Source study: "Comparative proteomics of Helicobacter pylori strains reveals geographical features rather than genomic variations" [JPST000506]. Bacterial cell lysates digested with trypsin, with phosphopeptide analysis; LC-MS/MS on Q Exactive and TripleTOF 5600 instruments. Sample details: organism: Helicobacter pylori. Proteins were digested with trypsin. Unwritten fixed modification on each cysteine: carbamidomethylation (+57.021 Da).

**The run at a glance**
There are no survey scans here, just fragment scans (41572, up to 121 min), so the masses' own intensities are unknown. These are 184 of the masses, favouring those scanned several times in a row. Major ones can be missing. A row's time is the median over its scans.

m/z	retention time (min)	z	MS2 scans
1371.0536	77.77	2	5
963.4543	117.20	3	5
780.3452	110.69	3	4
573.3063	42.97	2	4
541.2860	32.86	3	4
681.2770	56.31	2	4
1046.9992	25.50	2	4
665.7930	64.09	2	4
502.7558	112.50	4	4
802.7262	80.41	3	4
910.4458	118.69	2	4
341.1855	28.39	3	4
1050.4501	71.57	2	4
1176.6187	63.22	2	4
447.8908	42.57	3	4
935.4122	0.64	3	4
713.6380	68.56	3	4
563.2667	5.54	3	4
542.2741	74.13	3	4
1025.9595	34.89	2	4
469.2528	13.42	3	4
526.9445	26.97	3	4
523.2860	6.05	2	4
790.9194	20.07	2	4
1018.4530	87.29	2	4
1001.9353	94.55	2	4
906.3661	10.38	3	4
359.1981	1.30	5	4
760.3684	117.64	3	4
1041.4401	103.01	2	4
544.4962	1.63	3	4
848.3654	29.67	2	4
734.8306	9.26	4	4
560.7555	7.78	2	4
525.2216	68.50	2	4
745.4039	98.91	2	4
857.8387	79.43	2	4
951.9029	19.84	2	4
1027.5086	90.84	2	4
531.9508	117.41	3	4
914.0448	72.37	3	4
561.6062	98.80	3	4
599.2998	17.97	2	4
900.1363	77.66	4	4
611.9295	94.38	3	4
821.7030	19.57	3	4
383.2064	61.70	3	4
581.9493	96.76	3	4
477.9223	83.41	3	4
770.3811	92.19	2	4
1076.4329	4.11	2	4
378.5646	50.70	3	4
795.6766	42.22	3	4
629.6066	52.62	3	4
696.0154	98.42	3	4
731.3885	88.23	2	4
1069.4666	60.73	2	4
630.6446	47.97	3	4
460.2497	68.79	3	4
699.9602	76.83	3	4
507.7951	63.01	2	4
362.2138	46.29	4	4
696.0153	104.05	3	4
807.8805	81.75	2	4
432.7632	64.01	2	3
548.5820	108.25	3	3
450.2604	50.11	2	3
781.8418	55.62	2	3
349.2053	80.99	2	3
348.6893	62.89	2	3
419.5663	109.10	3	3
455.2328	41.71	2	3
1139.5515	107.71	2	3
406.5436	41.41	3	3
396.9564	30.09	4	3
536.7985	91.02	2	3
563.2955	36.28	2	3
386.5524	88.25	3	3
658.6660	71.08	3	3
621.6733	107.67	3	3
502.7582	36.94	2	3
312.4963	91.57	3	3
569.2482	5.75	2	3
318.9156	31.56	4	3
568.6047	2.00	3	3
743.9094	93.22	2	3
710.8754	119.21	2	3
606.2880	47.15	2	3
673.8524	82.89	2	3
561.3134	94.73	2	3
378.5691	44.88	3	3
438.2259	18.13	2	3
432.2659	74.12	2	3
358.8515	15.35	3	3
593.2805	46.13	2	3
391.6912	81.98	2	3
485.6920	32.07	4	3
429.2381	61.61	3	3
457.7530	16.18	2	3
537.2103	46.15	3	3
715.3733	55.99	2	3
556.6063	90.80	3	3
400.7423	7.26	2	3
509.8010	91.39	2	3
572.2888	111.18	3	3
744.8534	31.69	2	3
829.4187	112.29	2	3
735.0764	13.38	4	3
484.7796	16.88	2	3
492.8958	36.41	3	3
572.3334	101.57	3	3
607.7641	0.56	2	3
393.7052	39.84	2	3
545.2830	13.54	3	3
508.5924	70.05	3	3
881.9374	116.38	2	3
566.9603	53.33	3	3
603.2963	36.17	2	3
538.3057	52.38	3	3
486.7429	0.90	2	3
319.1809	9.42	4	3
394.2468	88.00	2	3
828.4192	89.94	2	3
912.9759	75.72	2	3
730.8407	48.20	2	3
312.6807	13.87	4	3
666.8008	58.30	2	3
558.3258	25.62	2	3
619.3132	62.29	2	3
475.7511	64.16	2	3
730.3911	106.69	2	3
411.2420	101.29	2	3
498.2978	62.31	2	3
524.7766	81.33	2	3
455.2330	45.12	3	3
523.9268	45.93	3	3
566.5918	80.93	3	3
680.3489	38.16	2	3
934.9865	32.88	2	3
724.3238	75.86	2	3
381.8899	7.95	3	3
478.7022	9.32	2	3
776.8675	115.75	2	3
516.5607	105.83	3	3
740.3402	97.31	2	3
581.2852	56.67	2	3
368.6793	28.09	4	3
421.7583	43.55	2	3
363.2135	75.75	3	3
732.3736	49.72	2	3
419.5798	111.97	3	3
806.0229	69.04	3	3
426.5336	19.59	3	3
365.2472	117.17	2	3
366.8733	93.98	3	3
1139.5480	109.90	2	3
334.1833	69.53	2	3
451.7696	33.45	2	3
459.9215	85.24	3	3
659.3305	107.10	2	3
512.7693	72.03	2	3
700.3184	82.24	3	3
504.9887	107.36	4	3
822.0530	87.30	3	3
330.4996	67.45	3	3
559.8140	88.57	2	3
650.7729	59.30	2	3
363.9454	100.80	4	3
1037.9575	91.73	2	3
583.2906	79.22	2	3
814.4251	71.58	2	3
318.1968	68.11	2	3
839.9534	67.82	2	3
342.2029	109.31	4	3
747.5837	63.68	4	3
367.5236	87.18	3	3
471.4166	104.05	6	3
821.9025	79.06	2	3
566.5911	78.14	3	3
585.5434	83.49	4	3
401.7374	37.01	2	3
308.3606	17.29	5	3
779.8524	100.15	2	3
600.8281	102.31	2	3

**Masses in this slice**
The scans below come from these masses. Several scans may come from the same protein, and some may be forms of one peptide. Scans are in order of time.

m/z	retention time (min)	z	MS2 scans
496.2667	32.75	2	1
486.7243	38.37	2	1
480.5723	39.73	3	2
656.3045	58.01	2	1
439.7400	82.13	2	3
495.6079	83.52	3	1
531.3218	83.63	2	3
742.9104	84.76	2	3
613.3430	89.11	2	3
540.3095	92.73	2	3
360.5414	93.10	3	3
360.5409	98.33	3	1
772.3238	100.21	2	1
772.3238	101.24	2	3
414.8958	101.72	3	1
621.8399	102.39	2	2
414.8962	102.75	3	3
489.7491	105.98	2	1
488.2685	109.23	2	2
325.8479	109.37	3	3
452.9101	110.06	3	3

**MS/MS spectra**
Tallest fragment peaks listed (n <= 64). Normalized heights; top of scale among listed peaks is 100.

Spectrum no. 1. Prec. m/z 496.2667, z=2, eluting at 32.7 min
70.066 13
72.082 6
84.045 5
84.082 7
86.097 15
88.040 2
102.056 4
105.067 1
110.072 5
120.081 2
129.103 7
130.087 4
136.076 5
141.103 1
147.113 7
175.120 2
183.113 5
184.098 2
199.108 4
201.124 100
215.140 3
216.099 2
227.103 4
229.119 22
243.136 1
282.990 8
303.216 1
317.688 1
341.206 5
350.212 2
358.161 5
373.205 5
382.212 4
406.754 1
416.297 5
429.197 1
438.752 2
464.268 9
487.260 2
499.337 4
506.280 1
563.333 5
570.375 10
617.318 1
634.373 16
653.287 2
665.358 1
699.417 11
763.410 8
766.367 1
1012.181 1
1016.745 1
Interpreted peaks:
147.113	y1
303.216	y2
416.297	y3
563.333	y4
634.373	y5
317.688	y5(2+)
763.410	y6
382.212	y6(2+)
438.752	y7(2+)
229.119	b2
358.161	b3
429.197	b4
129.103	y1-H2O
130.087	y1-NH3
499.337	y4-CH4SO
570.375	y5-CH4SO
699.417	y6-CH4SO
350.212	y6-CH4SO(2+)
373.205	y6-H2O(2+)
406.754	y7-CH4SO(2+)
88.040	a1
201.124	a2
464.268	parent-CH4SO(2+)
487.260	parent-H2O(2+)
215.140	int(LE-CO)
243.136	int(LE)
84.045	Imm-E-H2O
84.082	Imm-K-NH3
86.097	Imm-L/I
102.056	Imm-E
Candidate: DLEAM(+15.99)LRK
Estimated confidence: 99%

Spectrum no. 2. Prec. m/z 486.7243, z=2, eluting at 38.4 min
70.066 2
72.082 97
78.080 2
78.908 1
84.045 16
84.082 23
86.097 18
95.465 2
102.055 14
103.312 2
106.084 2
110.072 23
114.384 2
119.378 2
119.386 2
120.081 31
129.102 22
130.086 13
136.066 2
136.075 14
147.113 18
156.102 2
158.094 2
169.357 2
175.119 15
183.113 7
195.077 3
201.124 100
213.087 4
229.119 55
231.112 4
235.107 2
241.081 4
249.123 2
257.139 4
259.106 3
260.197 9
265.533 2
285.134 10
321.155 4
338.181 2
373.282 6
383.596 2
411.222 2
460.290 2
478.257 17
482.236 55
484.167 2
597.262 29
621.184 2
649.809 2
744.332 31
Interpreted peaks:
175.119	y1
338.181	y2
482.236	y4
597.262	y5
744.332	y6
229.119	b2
158.094	y1-NH3
321.155	y2-NH3
201.124	a2
72.082	Imm-V
84.045	Imm-E-H2O
102.055	Imm-E
120.081	Imm-F
136.075	Imm-Y
Candidate: VEFDGSYR
Estimated confidence: 98%

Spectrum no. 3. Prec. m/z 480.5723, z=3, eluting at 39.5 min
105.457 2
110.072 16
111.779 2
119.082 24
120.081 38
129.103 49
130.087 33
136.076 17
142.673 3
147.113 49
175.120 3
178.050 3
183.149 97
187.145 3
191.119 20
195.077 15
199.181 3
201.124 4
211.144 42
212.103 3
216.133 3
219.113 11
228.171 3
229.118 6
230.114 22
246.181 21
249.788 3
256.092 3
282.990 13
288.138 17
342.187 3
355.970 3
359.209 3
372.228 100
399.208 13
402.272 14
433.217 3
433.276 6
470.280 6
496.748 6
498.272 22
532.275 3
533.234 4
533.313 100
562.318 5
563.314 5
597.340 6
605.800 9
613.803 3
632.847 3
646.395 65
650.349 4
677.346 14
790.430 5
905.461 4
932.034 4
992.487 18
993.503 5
Interpreted peaks:
147.113	y1
433.276	y4
562.318	y5
677.346	y6
790.430	y7
905.461	y8
992.487	y9
496.748	y9(2+)
605.800	y11(2+)
230.114	b2
129.103	y1-H2O
130.087	y1-NH3
212.103	b2-H2O
120.081	Imm-F
Candidate: TQFASDLDEASKK
Estimated confidence: 99%

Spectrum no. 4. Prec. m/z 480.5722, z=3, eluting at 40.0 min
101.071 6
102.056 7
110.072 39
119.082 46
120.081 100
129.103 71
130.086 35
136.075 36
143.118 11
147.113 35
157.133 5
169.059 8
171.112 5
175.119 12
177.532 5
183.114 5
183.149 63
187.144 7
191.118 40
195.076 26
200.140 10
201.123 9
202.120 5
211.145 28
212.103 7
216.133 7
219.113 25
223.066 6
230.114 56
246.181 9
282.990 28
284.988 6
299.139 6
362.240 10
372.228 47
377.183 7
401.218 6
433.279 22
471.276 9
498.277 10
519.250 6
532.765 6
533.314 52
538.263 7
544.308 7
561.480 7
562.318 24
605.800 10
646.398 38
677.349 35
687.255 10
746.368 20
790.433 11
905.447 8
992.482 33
Same precursor as scan 3. Recurring here: scan 3's y1, y4, y5, y6, y7, y8, y9 and y11(2+).
Interpreted peaks:
147.113	y1
362.240	y3
433.279	y4
562.318	y5
677.349	y6
790.433	y7
905.447	y8
992.482	y9
605.800	y11(2+)
230.114	b2
377.183	b3
129.103	y1-H2O
130.086	y1-NH3
544.308	y5-H2O
212.103	b2-H2O
202.120	a2
101.071	Imm-Q
102.056	Imm-E
120.081	Imm-F
Candidate: TQFASDLDEASKK
Estimated confidence: 99%

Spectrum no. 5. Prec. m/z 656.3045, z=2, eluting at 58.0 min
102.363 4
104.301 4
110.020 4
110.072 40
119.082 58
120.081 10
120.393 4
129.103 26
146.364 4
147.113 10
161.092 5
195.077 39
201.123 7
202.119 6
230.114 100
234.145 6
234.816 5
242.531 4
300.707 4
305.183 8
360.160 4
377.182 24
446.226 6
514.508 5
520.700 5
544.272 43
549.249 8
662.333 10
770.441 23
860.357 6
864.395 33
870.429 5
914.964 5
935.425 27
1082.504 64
Against scan 4, the neutral mass is about 128.10 Da lighter. Shared peaks include scan 4's b2, b3 and y1. Moved by the same mass: scan 4's y3 to 234.145 (y2 here), y4 to 305.183 (y3 here), y6 to 549.249 (y5 here), y7 to 662.333 (y6 here), y9 to 864.395 (y8 here).
Interpreted peaks:
147.113	y1
234.145	y2
305.183	y3
549.249	y5
662.333	y6
864.395	y8
935.425	y9
1082.504	y10
230.114	b2
377.182	b3
129.103	y1-H2O
360.160	b3-NH3
202.119	a2
120.081	Imm-F
Candidate: TQFASDLDEASK
Estimated confidence: 99%

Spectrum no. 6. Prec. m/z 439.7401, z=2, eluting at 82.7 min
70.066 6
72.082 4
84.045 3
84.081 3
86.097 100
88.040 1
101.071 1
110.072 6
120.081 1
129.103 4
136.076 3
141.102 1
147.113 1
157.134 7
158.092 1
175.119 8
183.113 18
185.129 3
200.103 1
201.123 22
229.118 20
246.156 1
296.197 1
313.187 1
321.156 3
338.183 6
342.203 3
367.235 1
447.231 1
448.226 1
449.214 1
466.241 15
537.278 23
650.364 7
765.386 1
Interpreted peaks:
175.119	y1
338.183	y2
466.241	y3
537.278	y4
650.364	y5
765.386	y6
229.118	b2
342.203	b3
158.092	y1-NH3
321.156	y2-NH3
449.214	y3-NH3
201.123	a2
157.134	int(LA-CO)
185.129	int(LA)
200.103	int(AQ)
313.187	int(LAQ)
84.045	Imm-Q-NH3
86.097	Imm-L/I
88.040	Imm-D
101.071	Imm-Q
136.076	Imm-Y
Candidate: LDLAQYR
Estimated confidence: 99%

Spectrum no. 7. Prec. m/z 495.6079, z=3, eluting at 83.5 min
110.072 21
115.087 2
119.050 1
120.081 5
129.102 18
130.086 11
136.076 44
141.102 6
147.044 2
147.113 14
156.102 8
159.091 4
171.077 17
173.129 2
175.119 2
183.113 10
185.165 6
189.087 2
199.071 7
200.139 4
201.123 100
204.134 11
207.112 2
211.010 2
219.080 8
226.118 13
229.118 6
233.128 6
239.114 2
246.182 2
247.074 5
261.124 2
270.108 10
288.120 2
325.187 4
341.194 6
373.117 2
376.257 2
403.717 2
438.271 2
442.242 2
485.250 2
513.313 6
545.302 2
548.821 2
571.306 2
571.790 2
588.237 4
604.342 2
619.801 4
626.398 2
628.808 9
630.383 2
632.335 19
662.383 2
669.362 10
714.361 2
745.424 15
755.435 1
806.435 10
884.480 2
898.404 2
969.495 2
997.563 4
Interpreted peaks:
147.113	y1
376.257	y3
513.313	y4
626.398	y5
755.435	y6
884.480	y7
997.563	y8
548.821	y9(2+)
261.124	b2
129.102	y1-H2O
130.086	y1-NH3
604.342	y10-NH3(2+)
233.128	a2
325.187	int(PQV)
438.271	int(PQVL)
110.072	Imm-H
136.076	Imm-Y
Candidate: YPQVLEEIHTKK
Estimated confidence: 99%
Likely co-fragmented peptide: DIDTAYHNLTHGK/3 at m/z 495.58, with y2 204.134, b2 229.118, y3 341.194, y4 442.242, y6 669.362, y8 969.495

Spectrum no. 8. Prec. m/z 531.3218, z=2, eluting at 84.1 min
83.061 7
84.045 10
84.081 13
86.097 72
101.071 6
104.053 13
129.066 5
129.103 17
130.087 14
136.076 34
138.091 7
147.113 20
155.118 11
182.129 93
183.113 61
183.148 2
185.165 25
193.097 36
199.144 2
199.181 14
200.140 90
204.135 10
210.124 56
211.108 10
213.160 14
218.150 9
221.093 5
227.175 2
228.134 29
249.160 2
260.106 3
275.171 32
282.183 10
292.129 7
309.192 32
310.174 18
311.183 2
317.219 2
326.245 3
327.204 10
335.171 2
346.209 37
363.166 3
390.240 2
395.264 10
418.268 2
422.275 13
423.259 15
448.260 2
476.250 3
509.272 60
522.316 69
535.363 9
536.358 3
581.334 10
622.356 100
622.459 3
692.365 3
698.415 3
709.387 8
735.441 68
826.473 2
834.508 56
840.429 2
Interpreted peaks:
147.113	y1
218.150	y2
275.171	y3
346.209	y4
509.272	y5
622.356	y6
735.441	y7
834.508	y8
228.134	b2
327.204	b3
129.103	y1-H2O
130.087	y1-NH3
210.124	b2-H2O
211.108	b2-NH3
309.192	b3-H2O
310.174	b3-NH3
422.275	b4-H2O
423.259	b4-NH3
535.363	b5-H2O
101.071	a1
200.140	a2
522.316	parent-H2O(2+)
129.066	int(AG)
185.165	int(VI-CO)
199.144	int(VV)
199.181	int(II-CO)
213.160	int(VI)
227.175	int(II)
292.129	int(YAG)
326.245	int(VII)
363.166	int(YAGA)
390.240	int(IIY)
84.045	Imm-Q-NH3
84.081	Imm-K-NH3
86.097	Imm-L/I
136.076	Imm-Y
Candidate: QVVIIYAGAK
Estimated confidence: 99%

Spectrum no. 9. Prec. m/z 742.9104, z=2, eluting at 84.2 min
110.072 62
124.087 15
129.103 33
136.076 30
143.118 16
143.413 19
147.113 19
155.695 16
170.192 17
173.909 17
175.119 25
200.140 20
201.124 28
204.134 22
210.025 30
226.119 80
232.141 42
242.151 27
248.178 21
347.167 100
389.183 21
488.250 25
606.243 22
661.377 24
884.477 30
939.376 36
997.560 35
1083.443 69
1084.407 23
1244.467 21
Same neutral mass as scan 7, at another charge. Shared peaks include scan 7's y1, y7 and y8.
Interpreted peaks:
147.113	y1
884.477	y7
997.560	y8
661.377	y11(2+)
389.183	b3
488.250	b4
129.103	y1-H2O
110.072	Imm-H
136.076	Imm-Y
Candidate: YPQVLEEIHTKK
Estimated confidence: 90%

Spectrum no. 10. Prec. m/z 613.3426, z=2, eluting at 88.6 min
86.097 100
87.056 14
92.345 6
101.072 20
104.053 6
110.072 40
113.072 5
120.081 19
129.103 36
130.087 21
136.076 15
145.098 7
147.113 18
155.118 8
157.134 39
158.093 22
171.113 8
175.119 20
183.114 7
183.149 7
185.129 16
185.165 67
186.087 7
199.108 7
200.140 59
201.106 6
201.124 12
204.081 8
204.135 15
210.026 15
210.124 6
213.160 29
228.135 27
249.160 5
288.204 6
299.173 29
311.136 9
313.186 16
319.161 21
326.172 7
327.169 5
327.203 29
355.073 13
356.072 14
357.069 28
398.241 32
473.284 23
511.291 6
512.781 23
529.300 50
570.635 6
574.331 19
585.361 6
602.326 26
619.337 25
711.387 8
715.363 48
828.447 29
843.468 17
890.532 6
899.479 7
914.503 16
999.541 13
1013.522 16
Interpreted peaks:
147.113	y1
204.135	y2
319.161	y3
529.300	y5
715.363	y7
828.447	y8
899.479	y9
1013.522	y10
213.160	b2
327.203	b3
398.241	b4
129.103	y1-H2O
130.087	y1-NH3
511.291	y5-H2O
185.165	a2
299.173	int(LNA)
326.172	int(PID)
86.097	Imm-L/I
87.056	Imm-N
Candidate: VLNALGEPIDGK
Estimated confidence: 99%

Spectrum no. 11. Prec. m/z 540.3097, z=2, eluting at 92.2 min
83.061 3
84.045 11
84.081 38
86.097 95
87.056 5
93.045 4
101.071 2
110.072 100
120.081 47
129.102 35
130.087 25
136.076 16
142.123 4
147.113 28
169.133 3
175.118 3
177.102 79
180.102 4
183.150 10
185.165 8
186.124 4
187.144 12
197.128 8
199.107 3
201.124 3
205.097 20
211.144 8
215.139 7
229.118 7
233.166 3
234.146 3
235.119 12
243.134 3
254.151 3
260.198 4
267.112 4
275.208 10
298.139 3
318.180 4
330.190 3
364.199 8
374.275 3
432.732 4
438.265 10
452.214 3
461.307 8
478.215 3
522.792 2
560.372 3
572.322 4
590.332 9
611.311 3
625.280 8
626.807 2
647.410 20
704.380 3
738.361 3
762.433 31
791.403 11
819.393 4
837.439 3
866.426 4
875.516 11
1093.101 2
Interpreted peaks:
147.113	y1
275.208	y2
374.275	y3
461.307	y4
560.372	y5
647.410	y6
762.433	y7
875.516	y8
438.265	y8(2+)
205.097	b2
318.180	b3
129.102	y1-H2O
130.087	y1-NH3
177.102	a2
201.124	int(LD-CO)
229.118	int(LD)
84.081	Imm-K-NH3
86.097	Imm-L/I
120.081	Imm-F
Candidate: GFLDSVSVKK
Estimated confidence: 99%

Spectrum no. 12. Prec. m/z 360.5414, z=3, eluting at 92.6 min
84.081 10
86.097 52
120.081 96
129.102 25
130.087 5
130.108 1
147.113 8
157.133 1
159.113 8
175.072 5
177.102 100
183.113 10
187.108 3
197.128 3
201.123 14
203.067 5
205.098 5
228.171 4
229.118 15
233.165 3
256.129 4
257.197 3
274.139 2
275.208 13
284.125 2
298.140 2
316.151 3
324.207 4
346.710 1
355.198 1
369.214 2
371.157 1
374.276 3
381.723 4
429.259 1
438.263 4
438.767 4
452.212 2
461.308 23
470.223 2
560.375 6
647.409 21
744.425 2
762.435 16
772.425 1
The same neutral mass as scan 11, in a different charge state and at about the same time. The peaks in common include that scan's y1, y2, y3, y4, y5, y6, y7 and y8(2+).
Interpreted peaks:
147.113	y1
275.208	y2
374.276	y3
461.308	y4
560.375	y5
647.409	y6
324.207	y6(2+)
762.435	y7
381.723	y7(2+)
438.263	y8(2+)
205.098	b2
129.102	y1-H2O
130.087	y1-NH3
257.197	y2-H2O
744.425	y7-H2O
429.259	y8-H2O(2+)
177.102	a2
159.113	int(SV-CO)
175.072	int(DS-CO)
187.108	int(SV)
201.123	int(LD-CO)
203.067	int(DS)
228.171	int(VK)
229.118	int(LD)
256.129	int(SVS-H2O)
274.139	int(SVS)
298.140	int(LDS-H2O)
316.151	int(LDS)
84.081	Imm-K-NH3
86.097	Imm-L/I
120.081	Imm-F
130.108	y1-H2O isotope
438.767	y8(2+) isotope
Candidate: GFLDSVSVKK
Estimated confidence: 99%

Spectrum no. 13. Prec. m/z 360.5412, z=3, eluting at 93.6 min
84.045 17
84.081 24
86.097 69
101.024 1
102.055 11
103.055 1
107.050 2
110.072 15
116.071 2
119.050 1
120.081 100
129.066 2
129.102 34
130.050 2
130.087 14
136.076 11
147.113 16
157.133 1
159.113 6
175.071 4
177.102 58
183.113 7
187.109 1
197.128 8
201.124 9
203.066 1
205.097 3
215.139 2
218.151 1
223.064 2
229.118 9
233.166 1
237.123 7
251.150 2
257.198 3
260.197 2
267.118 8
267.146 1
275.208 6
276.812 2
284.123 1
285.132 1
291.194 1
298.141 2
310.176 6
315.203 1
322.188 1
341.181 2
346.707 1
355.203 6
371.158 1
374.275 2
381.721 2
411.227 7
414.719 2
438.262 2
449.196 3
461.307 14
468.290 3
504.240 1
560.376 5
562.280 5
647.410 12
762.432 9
The same precursor as scan 12. Recurring here: scan 12's y2, y3, y4, y5, y6, y7, y7(2+) and y8(2+).
Interpreted peaks:
147.113	y1
275.208	y2
374.275	y3
461.307	y4
560.376	y5
647.410	y6
762.432	y7
381.721	y7(2+)
438.262	y8(2+)
205.097	b2
129.102	y1-H2O
130.087	y1-NH3
257.198	y2-H2O
315.203	y6-H2O(2+)
177.102	a2
159.113	int(SV-CO)
175.071	int(DS-CO)
187.109	int(SV)
201.124	int(LD-CO)
203.066	int(DS)
229.118	int(LD)
84.081	Imm-K-NH3
86.097	Imm-L/I
120.081	Imm-F
Candidate: GFLDSVSVKK
Estimated confidence: 99%

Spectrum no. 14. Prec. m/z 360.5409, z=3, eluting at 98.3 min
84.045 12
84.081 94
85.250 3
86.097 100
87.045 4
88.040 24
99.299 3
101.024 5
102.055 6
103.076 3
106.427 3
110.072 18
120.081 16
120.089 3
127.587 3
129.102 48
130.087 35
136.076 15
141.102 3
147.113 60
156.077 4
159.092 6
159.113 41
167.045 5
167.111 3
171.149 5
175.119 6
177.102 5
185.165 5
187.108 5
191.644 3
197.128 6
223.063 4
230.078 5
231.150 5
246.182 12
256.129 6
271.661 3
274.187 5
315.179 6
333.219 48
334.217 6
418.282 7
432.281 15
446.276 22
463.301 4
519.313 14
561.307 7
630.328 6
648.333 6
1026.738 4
Interpreted peaks:
147.113	y1
246.182	y2
333.219	y3
167.111	y3(2+)
432.281	y4
519.313	y5
446.276	b4
561.307	b5
648.333	b6
129.102	y1-H2O
130.087	y1-NH3
315.179	b3-H2O
630.328	b6-H2O
418.282	a4
159.113	int(SV-CO)
187.108	int(SV)
84.081	Imm-K-NH3
86.097	Imm-L/I
88.040	Imm-D
120.081	Imm-F
Candidate: KGFLDSVSVK
Estimated confidence: 99%

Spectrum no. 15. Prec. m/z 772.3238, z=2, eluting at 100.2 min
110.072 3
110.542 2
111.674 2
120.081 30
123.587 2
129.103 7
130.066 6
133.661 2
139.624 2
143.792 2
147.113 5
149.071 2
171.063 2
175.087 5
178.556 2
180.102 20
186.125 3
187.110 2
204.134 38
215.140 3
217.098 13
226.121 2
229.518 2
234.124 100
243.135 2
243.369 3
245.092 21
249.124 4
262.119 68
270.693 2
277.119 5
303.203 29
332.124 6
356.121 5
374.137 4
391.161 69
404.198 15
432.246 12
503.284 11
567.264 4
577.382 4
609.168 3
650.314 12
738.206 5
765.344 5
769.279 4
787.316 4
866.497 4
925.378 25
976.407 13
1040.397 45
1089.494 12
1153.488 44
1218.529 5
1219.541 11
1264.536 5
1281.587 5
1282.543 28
Interpreted peaks:
147.113	y1
204.134	y2
303.203	y3
432.246	y4
503.284	y5
650.314	y6
765.344	y7
925.378	y8
1040.397	y9
1153.488	y10
262.119	b2
391.161	b3
129.103	y1-H2O
186.125	y2-H2O
187.110	y2-NH3
976.407	y9-CH4SO
1089.494	y10-CH4SO
1218.529	y11-CH4SO
245.092	b2-NH3
374.137	b3-NH3
234.124	a2
215.140	int(EL-CO)
243.135	int(EL)
249.124	int(FE-CO)
277.119	int(FE)
120.081	Imm-F
Candidate: NFELDCDM(+15.99)AEVGK
Estimated confidence: 99%

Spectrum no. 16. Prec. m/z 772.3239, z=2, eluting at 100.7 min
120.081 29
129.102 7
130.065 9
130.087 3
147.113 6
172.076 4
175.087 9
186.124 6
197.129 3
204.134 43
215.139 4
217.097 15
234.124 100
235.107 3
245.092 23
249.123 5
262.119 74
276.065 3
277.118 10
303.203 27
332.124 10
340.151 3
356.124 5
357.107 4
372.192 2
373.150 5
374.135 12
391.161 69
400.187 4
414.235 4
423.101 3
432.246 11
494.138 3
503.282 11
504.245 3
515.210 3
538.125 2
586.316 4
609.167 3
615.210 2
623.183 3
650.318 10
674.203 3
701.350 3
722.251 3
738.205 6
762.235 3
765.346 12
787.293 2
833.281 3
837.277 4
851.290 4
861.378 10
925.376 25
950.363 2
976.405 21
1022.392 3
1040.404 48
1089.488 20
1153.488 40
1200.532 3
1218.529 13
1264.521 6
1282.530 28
The same precursor as scan 15. Shared peaks include that scan's y3, y4, y5, y6, y7, y8, y9 and y10.
Interpreted peaks:
147.113	y1
204.134	y2
303.203	y3
432.246	y4
503.282	y5
650.318	y6
765.346	y7
925.376	y8
1040.404	y9
1153.488	y10
1282.530	y11
262.119	b2
391.161	b3
504.245	b4
129.102	y1-H2O
130.087	y1-NH3
186.124	y2-H2O
414.235	y4-H2O
586.316	y6-CH4SO
701.350	y7-CH4SO
861.378	y8-CH4SO
976.405	y9-CH4SO
1022.392	y9-H2O
1089.488	y10-CH4SO
1218.529	y11-CH4SO
1264.521	y11-H2O
245.092	b2-NH3
373.150	b3-H2O
374.135	b3-NH3
234.124	a2
249.123	int(FE-CO)
276.065	int(DC)
277.118	int(FE)
423.101	int(CDM(+15.99))
494.138	int(CDM(+15.99)A)
538.125	int(DCDM(+15.99))
120.081	Imm-F
Candidate: NFELDCDM(+15.99)AEVGK
Estimated confidence: 99%

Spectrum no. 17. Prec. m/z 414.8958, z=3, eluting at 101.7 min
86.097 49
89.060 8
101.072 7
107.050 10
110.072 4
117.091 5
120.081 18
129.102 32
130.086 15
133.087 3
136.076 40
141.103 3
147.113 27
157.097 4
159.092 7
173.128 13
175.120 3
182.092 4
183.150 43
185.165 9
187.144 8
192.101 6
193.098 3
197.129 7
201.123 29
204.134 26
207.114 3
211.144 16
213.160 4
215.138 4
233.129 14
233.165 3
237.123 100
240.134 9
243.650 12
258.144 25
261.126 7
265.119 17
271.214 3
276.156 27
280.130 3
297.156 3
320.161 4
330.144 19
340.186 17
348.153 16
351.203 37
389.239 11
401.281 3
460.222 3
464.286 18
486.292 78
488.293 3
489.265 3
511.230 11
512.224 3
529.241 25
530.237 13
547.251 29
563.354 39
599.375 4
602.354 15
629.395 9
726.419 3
Interpreted peaks:
147.113	y1
276.156	y2
389.239	y3
486.292	y4
243.650	y4(2+)
599.375	y5
297.156	b3
460.222	b4
547.251	b5
129.102	y1-H2O
130.086	y1-NH3
258.144	y2-H2O
182.092	b2-H2O
280.130	b3-NH3
529.241	b5-H2O
101.072	a1
330.144	int(PYS-H2O)
340.186	int(PIE)
348.153	int(PYS)
86.097	Imm-L/I
136.076	Imm-Y
Candidate: QAPYSPLPIEK
Estimated confidence: 99%
Likely co-fragmented peptide: TYVIFGK/2 at m/z 414.24, with y2 204.134, b2 265.119, y3 351.203, y4 464.286, y5 563.354, y6 726.419

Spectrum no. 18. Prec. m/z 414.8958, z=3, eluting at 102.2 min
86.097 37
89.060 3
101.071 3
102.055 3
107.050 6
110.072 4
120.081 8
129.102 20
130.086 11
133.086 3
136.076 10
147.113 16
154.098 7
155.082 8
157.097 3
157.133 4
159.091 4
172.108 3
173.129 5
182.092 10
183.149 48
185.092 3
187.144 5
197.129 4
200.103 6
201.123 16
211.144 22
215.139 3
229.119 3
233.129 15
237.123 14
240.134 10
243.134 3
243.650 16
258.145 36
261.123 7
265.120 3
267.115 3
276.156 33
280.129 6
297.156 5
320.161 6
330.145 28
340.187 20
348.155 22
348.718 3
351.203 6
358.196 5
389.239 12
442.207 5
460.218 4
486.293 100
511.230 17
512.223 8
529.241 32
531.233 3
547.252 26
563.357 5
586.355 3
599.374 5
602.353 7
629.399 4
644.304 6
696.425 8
The same precursor as scan 17. The peaks in common include scan 17's b4, b5, y1, y2, y3, y4, y4(2+) and y5.
Interpreted peaks:
147.113	y1
276.156	y2
389.239	y3
486.293	y4
243.650	y4(2+)
599.374	y5
696.425	y6
348.718	y6(2+)
200.103	b2
297.156	b3
460.218	b4
547.252	b5
644.304	b6
129.102	y1-H2O
130.086	y1-NH3
258.145	y2-H2O
182.092	b2-H2O
280.129	b3-NH3
442.207	b4-H2O
529.241	b5-H2O
101.071	a1
172.108	a2
157.097	int(SP-CO)
183.149	int(PL-CO)
185.092	int(SP)
211.144	int(PL)
215.139	int(IE-CO)
233.129	int(PY-CO)
243.134	int(IE)
261.123	int(PY)
330.145	int(PYS-H2O)
340.187	int(PIE)
348.155	int(PYS)
86.097	Imm-L/I
102.055	Imm-E
136.076	Imm-Y
Candidate: QAPYSPLPIEK
Estimated confidence: 99%

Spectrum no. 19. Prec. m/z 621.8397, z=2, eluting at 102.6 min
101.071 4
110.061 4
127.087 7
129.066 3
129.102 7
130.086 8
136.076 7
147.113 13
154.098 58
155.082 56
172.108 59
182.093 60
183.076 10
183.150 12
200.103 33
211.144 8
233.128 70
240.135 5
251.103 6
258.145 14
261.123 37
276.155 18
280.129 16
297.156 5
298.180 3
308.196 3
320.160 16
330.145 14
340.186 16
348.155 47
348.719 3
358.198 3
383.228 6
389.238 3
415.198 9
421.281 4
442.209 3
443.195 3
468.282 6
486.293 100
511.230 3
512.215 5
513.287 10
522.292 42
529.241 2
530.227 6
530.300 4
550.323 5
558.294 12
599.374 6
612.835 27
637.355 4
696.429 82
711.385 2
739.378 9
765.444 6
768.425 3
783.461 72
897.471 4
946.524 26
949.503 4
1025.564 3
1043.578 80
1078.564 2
Same neutral mass as scan 17, at another charge. The peaks in common include that scan's b3, y1, y2, y3, y4 and y5.
Interpreted peaks:
147.113	y1
276.155	y2
389.238	y3
486.293	y4
599.374	y5
696.429	y6
348.719	y6(2+)
783.461	y7
946.524	y8
1043.578	y9
522.292	y9(2+)
200.103	b2
297.156	b3
129.102	y1-H2O
130.086	y1-NH3
258.145	y2-H2O
468.282	y4-H2O
765.444	y7-H2O
383.228	y7-H2O(2+)
1025.564	y9-H2O
513.287	y9-H2O(2+)
182.093	b2-H2O
183.076	b2-NH3
280.129	b3-NH3
442.209	b4-H2O
443.195	b4-NH3
529.241	b5-H2O
530.227	b5-NH3
739.378	b7-H2O
1078.564	b10-H2O
101.071	a1
172.108	a2
612.835	parent-H2O(2+)
183.150	int(PL-CO)
211.144	int(PL)
233.128	int(PY-CO)
251.103	int(YS)
261.123	int(PY)
308.196	int(PLP)
330.145	int(PYS-H2O)
340.186	int(PIE)
348.155	int(PYS)
421.281	int(PLPI)
550.323	int(PLPIE)
558.294	int(PYSPL)
136.076	Imm-Y
Candidate: QAPYSPLPIEK
Estimated confidence: 99%

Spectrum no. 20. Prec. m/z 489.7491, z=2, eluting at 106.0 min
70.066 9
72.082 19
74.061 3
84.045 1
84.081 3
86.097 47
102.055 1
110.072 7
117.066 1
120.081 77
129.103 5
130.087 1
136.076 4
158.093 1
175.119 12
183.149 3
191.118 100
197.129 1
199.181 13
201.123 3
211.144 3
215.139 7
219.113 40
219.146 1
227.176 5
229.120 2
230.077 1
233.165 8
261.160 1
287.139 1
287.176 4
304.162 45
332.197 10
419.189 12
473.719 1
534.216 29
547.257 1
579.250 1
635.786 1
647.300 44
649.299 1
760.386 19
Interpreted peaks:
175.119	y1
304.162	y2
419.189	y3
534.216	y4
647.300	y5
760.386	y6
219.113	b2
332.197	b3
158.093	y1-NH3
191.118	a2
199.181	int(LL-CO)
201.123	int(LD-CO)
227.176	int(LL)
229.120	int(LD)
233.165	int(FL-CO)
261.160	int(FL)
84.045	Imm-E-H2O
86.097	Imm-L/I
102.055	Imm-E
120.081	Imm-F
Candidate: AFLLDDER
Estimated confidence: 99%

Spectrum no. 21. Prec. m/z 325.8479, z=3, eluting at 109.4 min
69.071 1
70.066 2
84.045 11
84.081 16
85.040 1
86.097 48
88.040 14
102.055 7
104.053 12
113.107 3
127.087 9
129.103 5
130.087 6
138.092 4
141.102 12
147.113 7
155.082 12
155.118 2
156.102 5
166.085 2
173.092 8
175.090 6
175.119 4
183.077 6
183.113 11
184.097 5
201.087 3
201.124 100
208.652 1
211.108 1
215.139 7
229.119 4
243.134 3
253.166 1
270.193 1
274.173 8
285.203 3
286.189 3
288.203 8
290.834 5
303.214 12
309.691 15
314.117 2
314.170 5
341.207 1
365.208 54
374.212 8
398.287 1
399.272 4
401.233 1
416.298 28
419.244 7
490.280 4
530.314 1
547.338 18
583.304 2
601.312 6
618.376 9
Relative to scan 1, the neutral mass is about 16.00 Da lighter. The peaks in common include scan 1's b2, y1, y2 and y3. Shifted by that mass, divided by the ion's charge: that scan's y4 to 547.338, y5 to 618.376, y5(2+) to 309.691, y6(2+) to 374.212.
Interpreted peaks:
147.113	y1
303.214	y2
416.298	y3
208.652	y3(2+)
547.338	y4
274.173	y4(2+)
618.376	y5
309.691	y5(2+)
374.212	y6(2+)
229.119	b2
129.103	y1-H2O
130.087	y1-NH3
285.203	y2-H2O
286.189	y2-NH3
398.287	y3-H2O
399.272	y3-NH3
530.314	y4-NH3
365.208	y6-H2O(2+)
211.108	b2-H2O
88.040	a1
201.124	a2
173.092	int(EA-CO)
183.077	int(EA-H2O)
201.087	int(EA)
215.139	int(LE-CO)
243.134	int(LE)
270.193	int(LR)
314.170	int(LEA)
401.233	int(MLR)
84.045	Imm-E-H2O
84.081	Imm-K-NH3
86.097	Imm-L/I
102.055	Imm-E
104.053	Imm-M
Candidate: DLEAMLRK
Estimated confidence: 99%

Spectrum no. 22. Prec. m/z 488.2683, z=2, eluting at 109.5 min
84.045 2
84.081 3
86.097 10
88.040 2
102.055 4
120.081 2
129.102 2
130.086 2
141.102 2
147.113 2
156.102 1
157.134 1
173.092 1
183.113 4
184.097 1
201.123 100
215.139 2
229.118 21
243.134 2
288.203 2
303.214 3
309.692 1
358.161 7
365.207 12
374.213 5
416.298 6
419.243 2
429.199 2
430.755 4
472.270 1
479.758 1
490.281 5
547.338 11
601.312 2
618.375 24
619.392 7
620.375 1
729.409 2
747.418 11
Same neutral mass as scan 21, in a different charge state and at about the same time. The peaks in common include scan 21's b2, y1, y2, y3, y4, y5, y5(2+) and y6(2+).
Interpreted peaks:
147.113	y1
303.214	y2
416.298	y3
547.338	y4
618.375	y5
309.692	y5(2+)
747.418	y6
374.213	y6(2+)
430.755	y7(2+)
229.118	b2
358.161	b3
429.199	b4
129.102	y1-H2O
130.086	y1-NH3
729.409	y6-H2O
365.207	y6-H2O(2+)
88.040	a1
201.123	a2
479.758	parent-NH3(2+)
215.139	int(LE-CO)
243.134	int(LE)
472.270	int(AMLR)
84.045	Imm-E-H2O
84.081	Imm-K-NH3
86.097	Imm-L/I
102.055	Imm-E
Candidate: DLEAMLRK
Estimated confidence: 99%

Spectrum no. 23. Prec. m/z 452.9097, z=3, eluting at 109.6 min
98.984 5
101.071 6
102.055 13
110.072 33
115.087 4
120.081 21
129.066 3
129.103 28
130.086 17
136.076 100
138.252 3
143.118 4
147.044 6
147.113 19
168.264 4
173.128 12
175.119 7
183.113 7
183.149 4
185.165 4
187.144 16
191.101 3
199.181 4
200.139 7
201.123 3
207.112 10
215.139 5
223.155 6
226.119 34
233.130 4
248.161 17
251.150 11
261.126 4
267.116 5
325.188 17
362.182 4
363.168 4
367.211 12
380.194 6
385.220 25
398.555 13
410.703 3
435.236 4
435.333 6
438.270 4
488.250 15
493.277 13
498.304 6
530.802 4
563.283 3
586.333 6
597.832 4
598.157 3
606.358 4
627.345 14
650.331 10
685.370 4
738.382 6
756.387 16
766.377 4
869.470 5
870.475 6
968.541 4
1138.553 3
Relative to scan 7, the neutral mass is about 128.09 Da lighter. Shared peaks include that scan's b2 and y1. Moved by the same mass: that scan's y3 to 248.161 (y2 here), y4 to 385.220 (y3 here), y5 to 498.304 (y4 here), y6 to 627.345 (y5 here), y7 to 756.387 (y6 here).
Interpreted peaks:
147.113	y1
248.161	y2
385.220	y3
498.304	y4
627.345	y5
756.387	y6
869.470	y7
435.236	y7(2+)
968.541	y8
398.555	y10(3+)
261.126	b2
488.250	b4
129.103	y1-H2O
130.086	y1-NH3
367.211	y3-H2O
738.382	y6-H2O
233.130	a2
223.155	int(IH-CO)
226.119	int(PQ)
251.150	int(IH)
325.188	int(PQV)
362.182	int(EIH-H2O)
380.194	int(EIH)
438.270	int(PQVL)
101.071	Imm-Q
102.055	Imm-E
110.072	Imm-H
136.076	Imm-Y
Candidate: YPQVLEEIHTK
Estimated confidence: 99%

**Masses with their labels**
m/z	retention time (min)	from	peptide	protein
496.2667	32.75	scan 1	DLEAM(+15.99)LRK	atpA
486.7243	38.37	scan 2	VEFDGSYR	NYN domain-containing protein (A0A0L0PCN7)
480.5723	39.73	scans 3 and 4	TQFASDLDEASKK	atpA
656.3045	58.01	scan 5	TQFASDLDEASK	atpA
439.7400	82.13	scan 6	LDLAQYR	atpA
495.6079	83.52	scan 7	YPQVLEEIHTKK	atpA
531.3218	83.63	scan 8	QVVIIYAGAK	atpA
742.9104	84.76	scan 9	YPQVLEEIHTKK	atpA
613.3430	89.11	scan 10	VLNALGEPIDGK	atpA
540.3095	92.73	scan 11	GFLDSVSVKK	atpA
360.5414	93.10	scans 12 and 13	GFLDSVSVKK	atpA
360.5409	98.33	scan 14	KGFLDSVSVK	atpA
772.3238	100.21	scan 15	NFELDCDM(+15.99)AEVGK	atpA
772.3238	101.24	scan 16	NFELDCDM(+15.99)AEVGK	atpA
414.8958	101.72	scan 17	QAPYSPLPIEK	atpA
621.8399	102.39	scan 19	QAPYSPLPIEK	atpA
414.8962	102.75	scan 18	QAPYSPLPIEK	atpA
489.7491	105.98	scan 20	AFLLDDER	NYN domain-containing protein (A0A0L0PCN7)
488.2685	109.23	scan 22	DLEAMLRK	atpA
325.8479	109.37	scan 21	DLEAMLRK	atpA
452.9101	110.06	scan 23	YPQVLEEIHTK	atpA

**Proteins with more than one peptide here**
- Scans 1, 3, 4, 5, 6, 7, 8, 9, 10, 11, 12, 13, 14, 15, 16, 17, 18, 19, 21, 22 and 23: 12 peptides of ATP synthase subunit alpha (atpA, P55987). These scans cover residues 19-31, 108-119, 385-391, 397-409, 423-453, 469-480 and 485-492 of its 503 residues.
- Scans 2 and 20: 2 peptides of NYN domain-containing protein (F7218_07025, A0A0L0PCN7). These scans cover residues 38-45 and 135-142 of its 241 residues.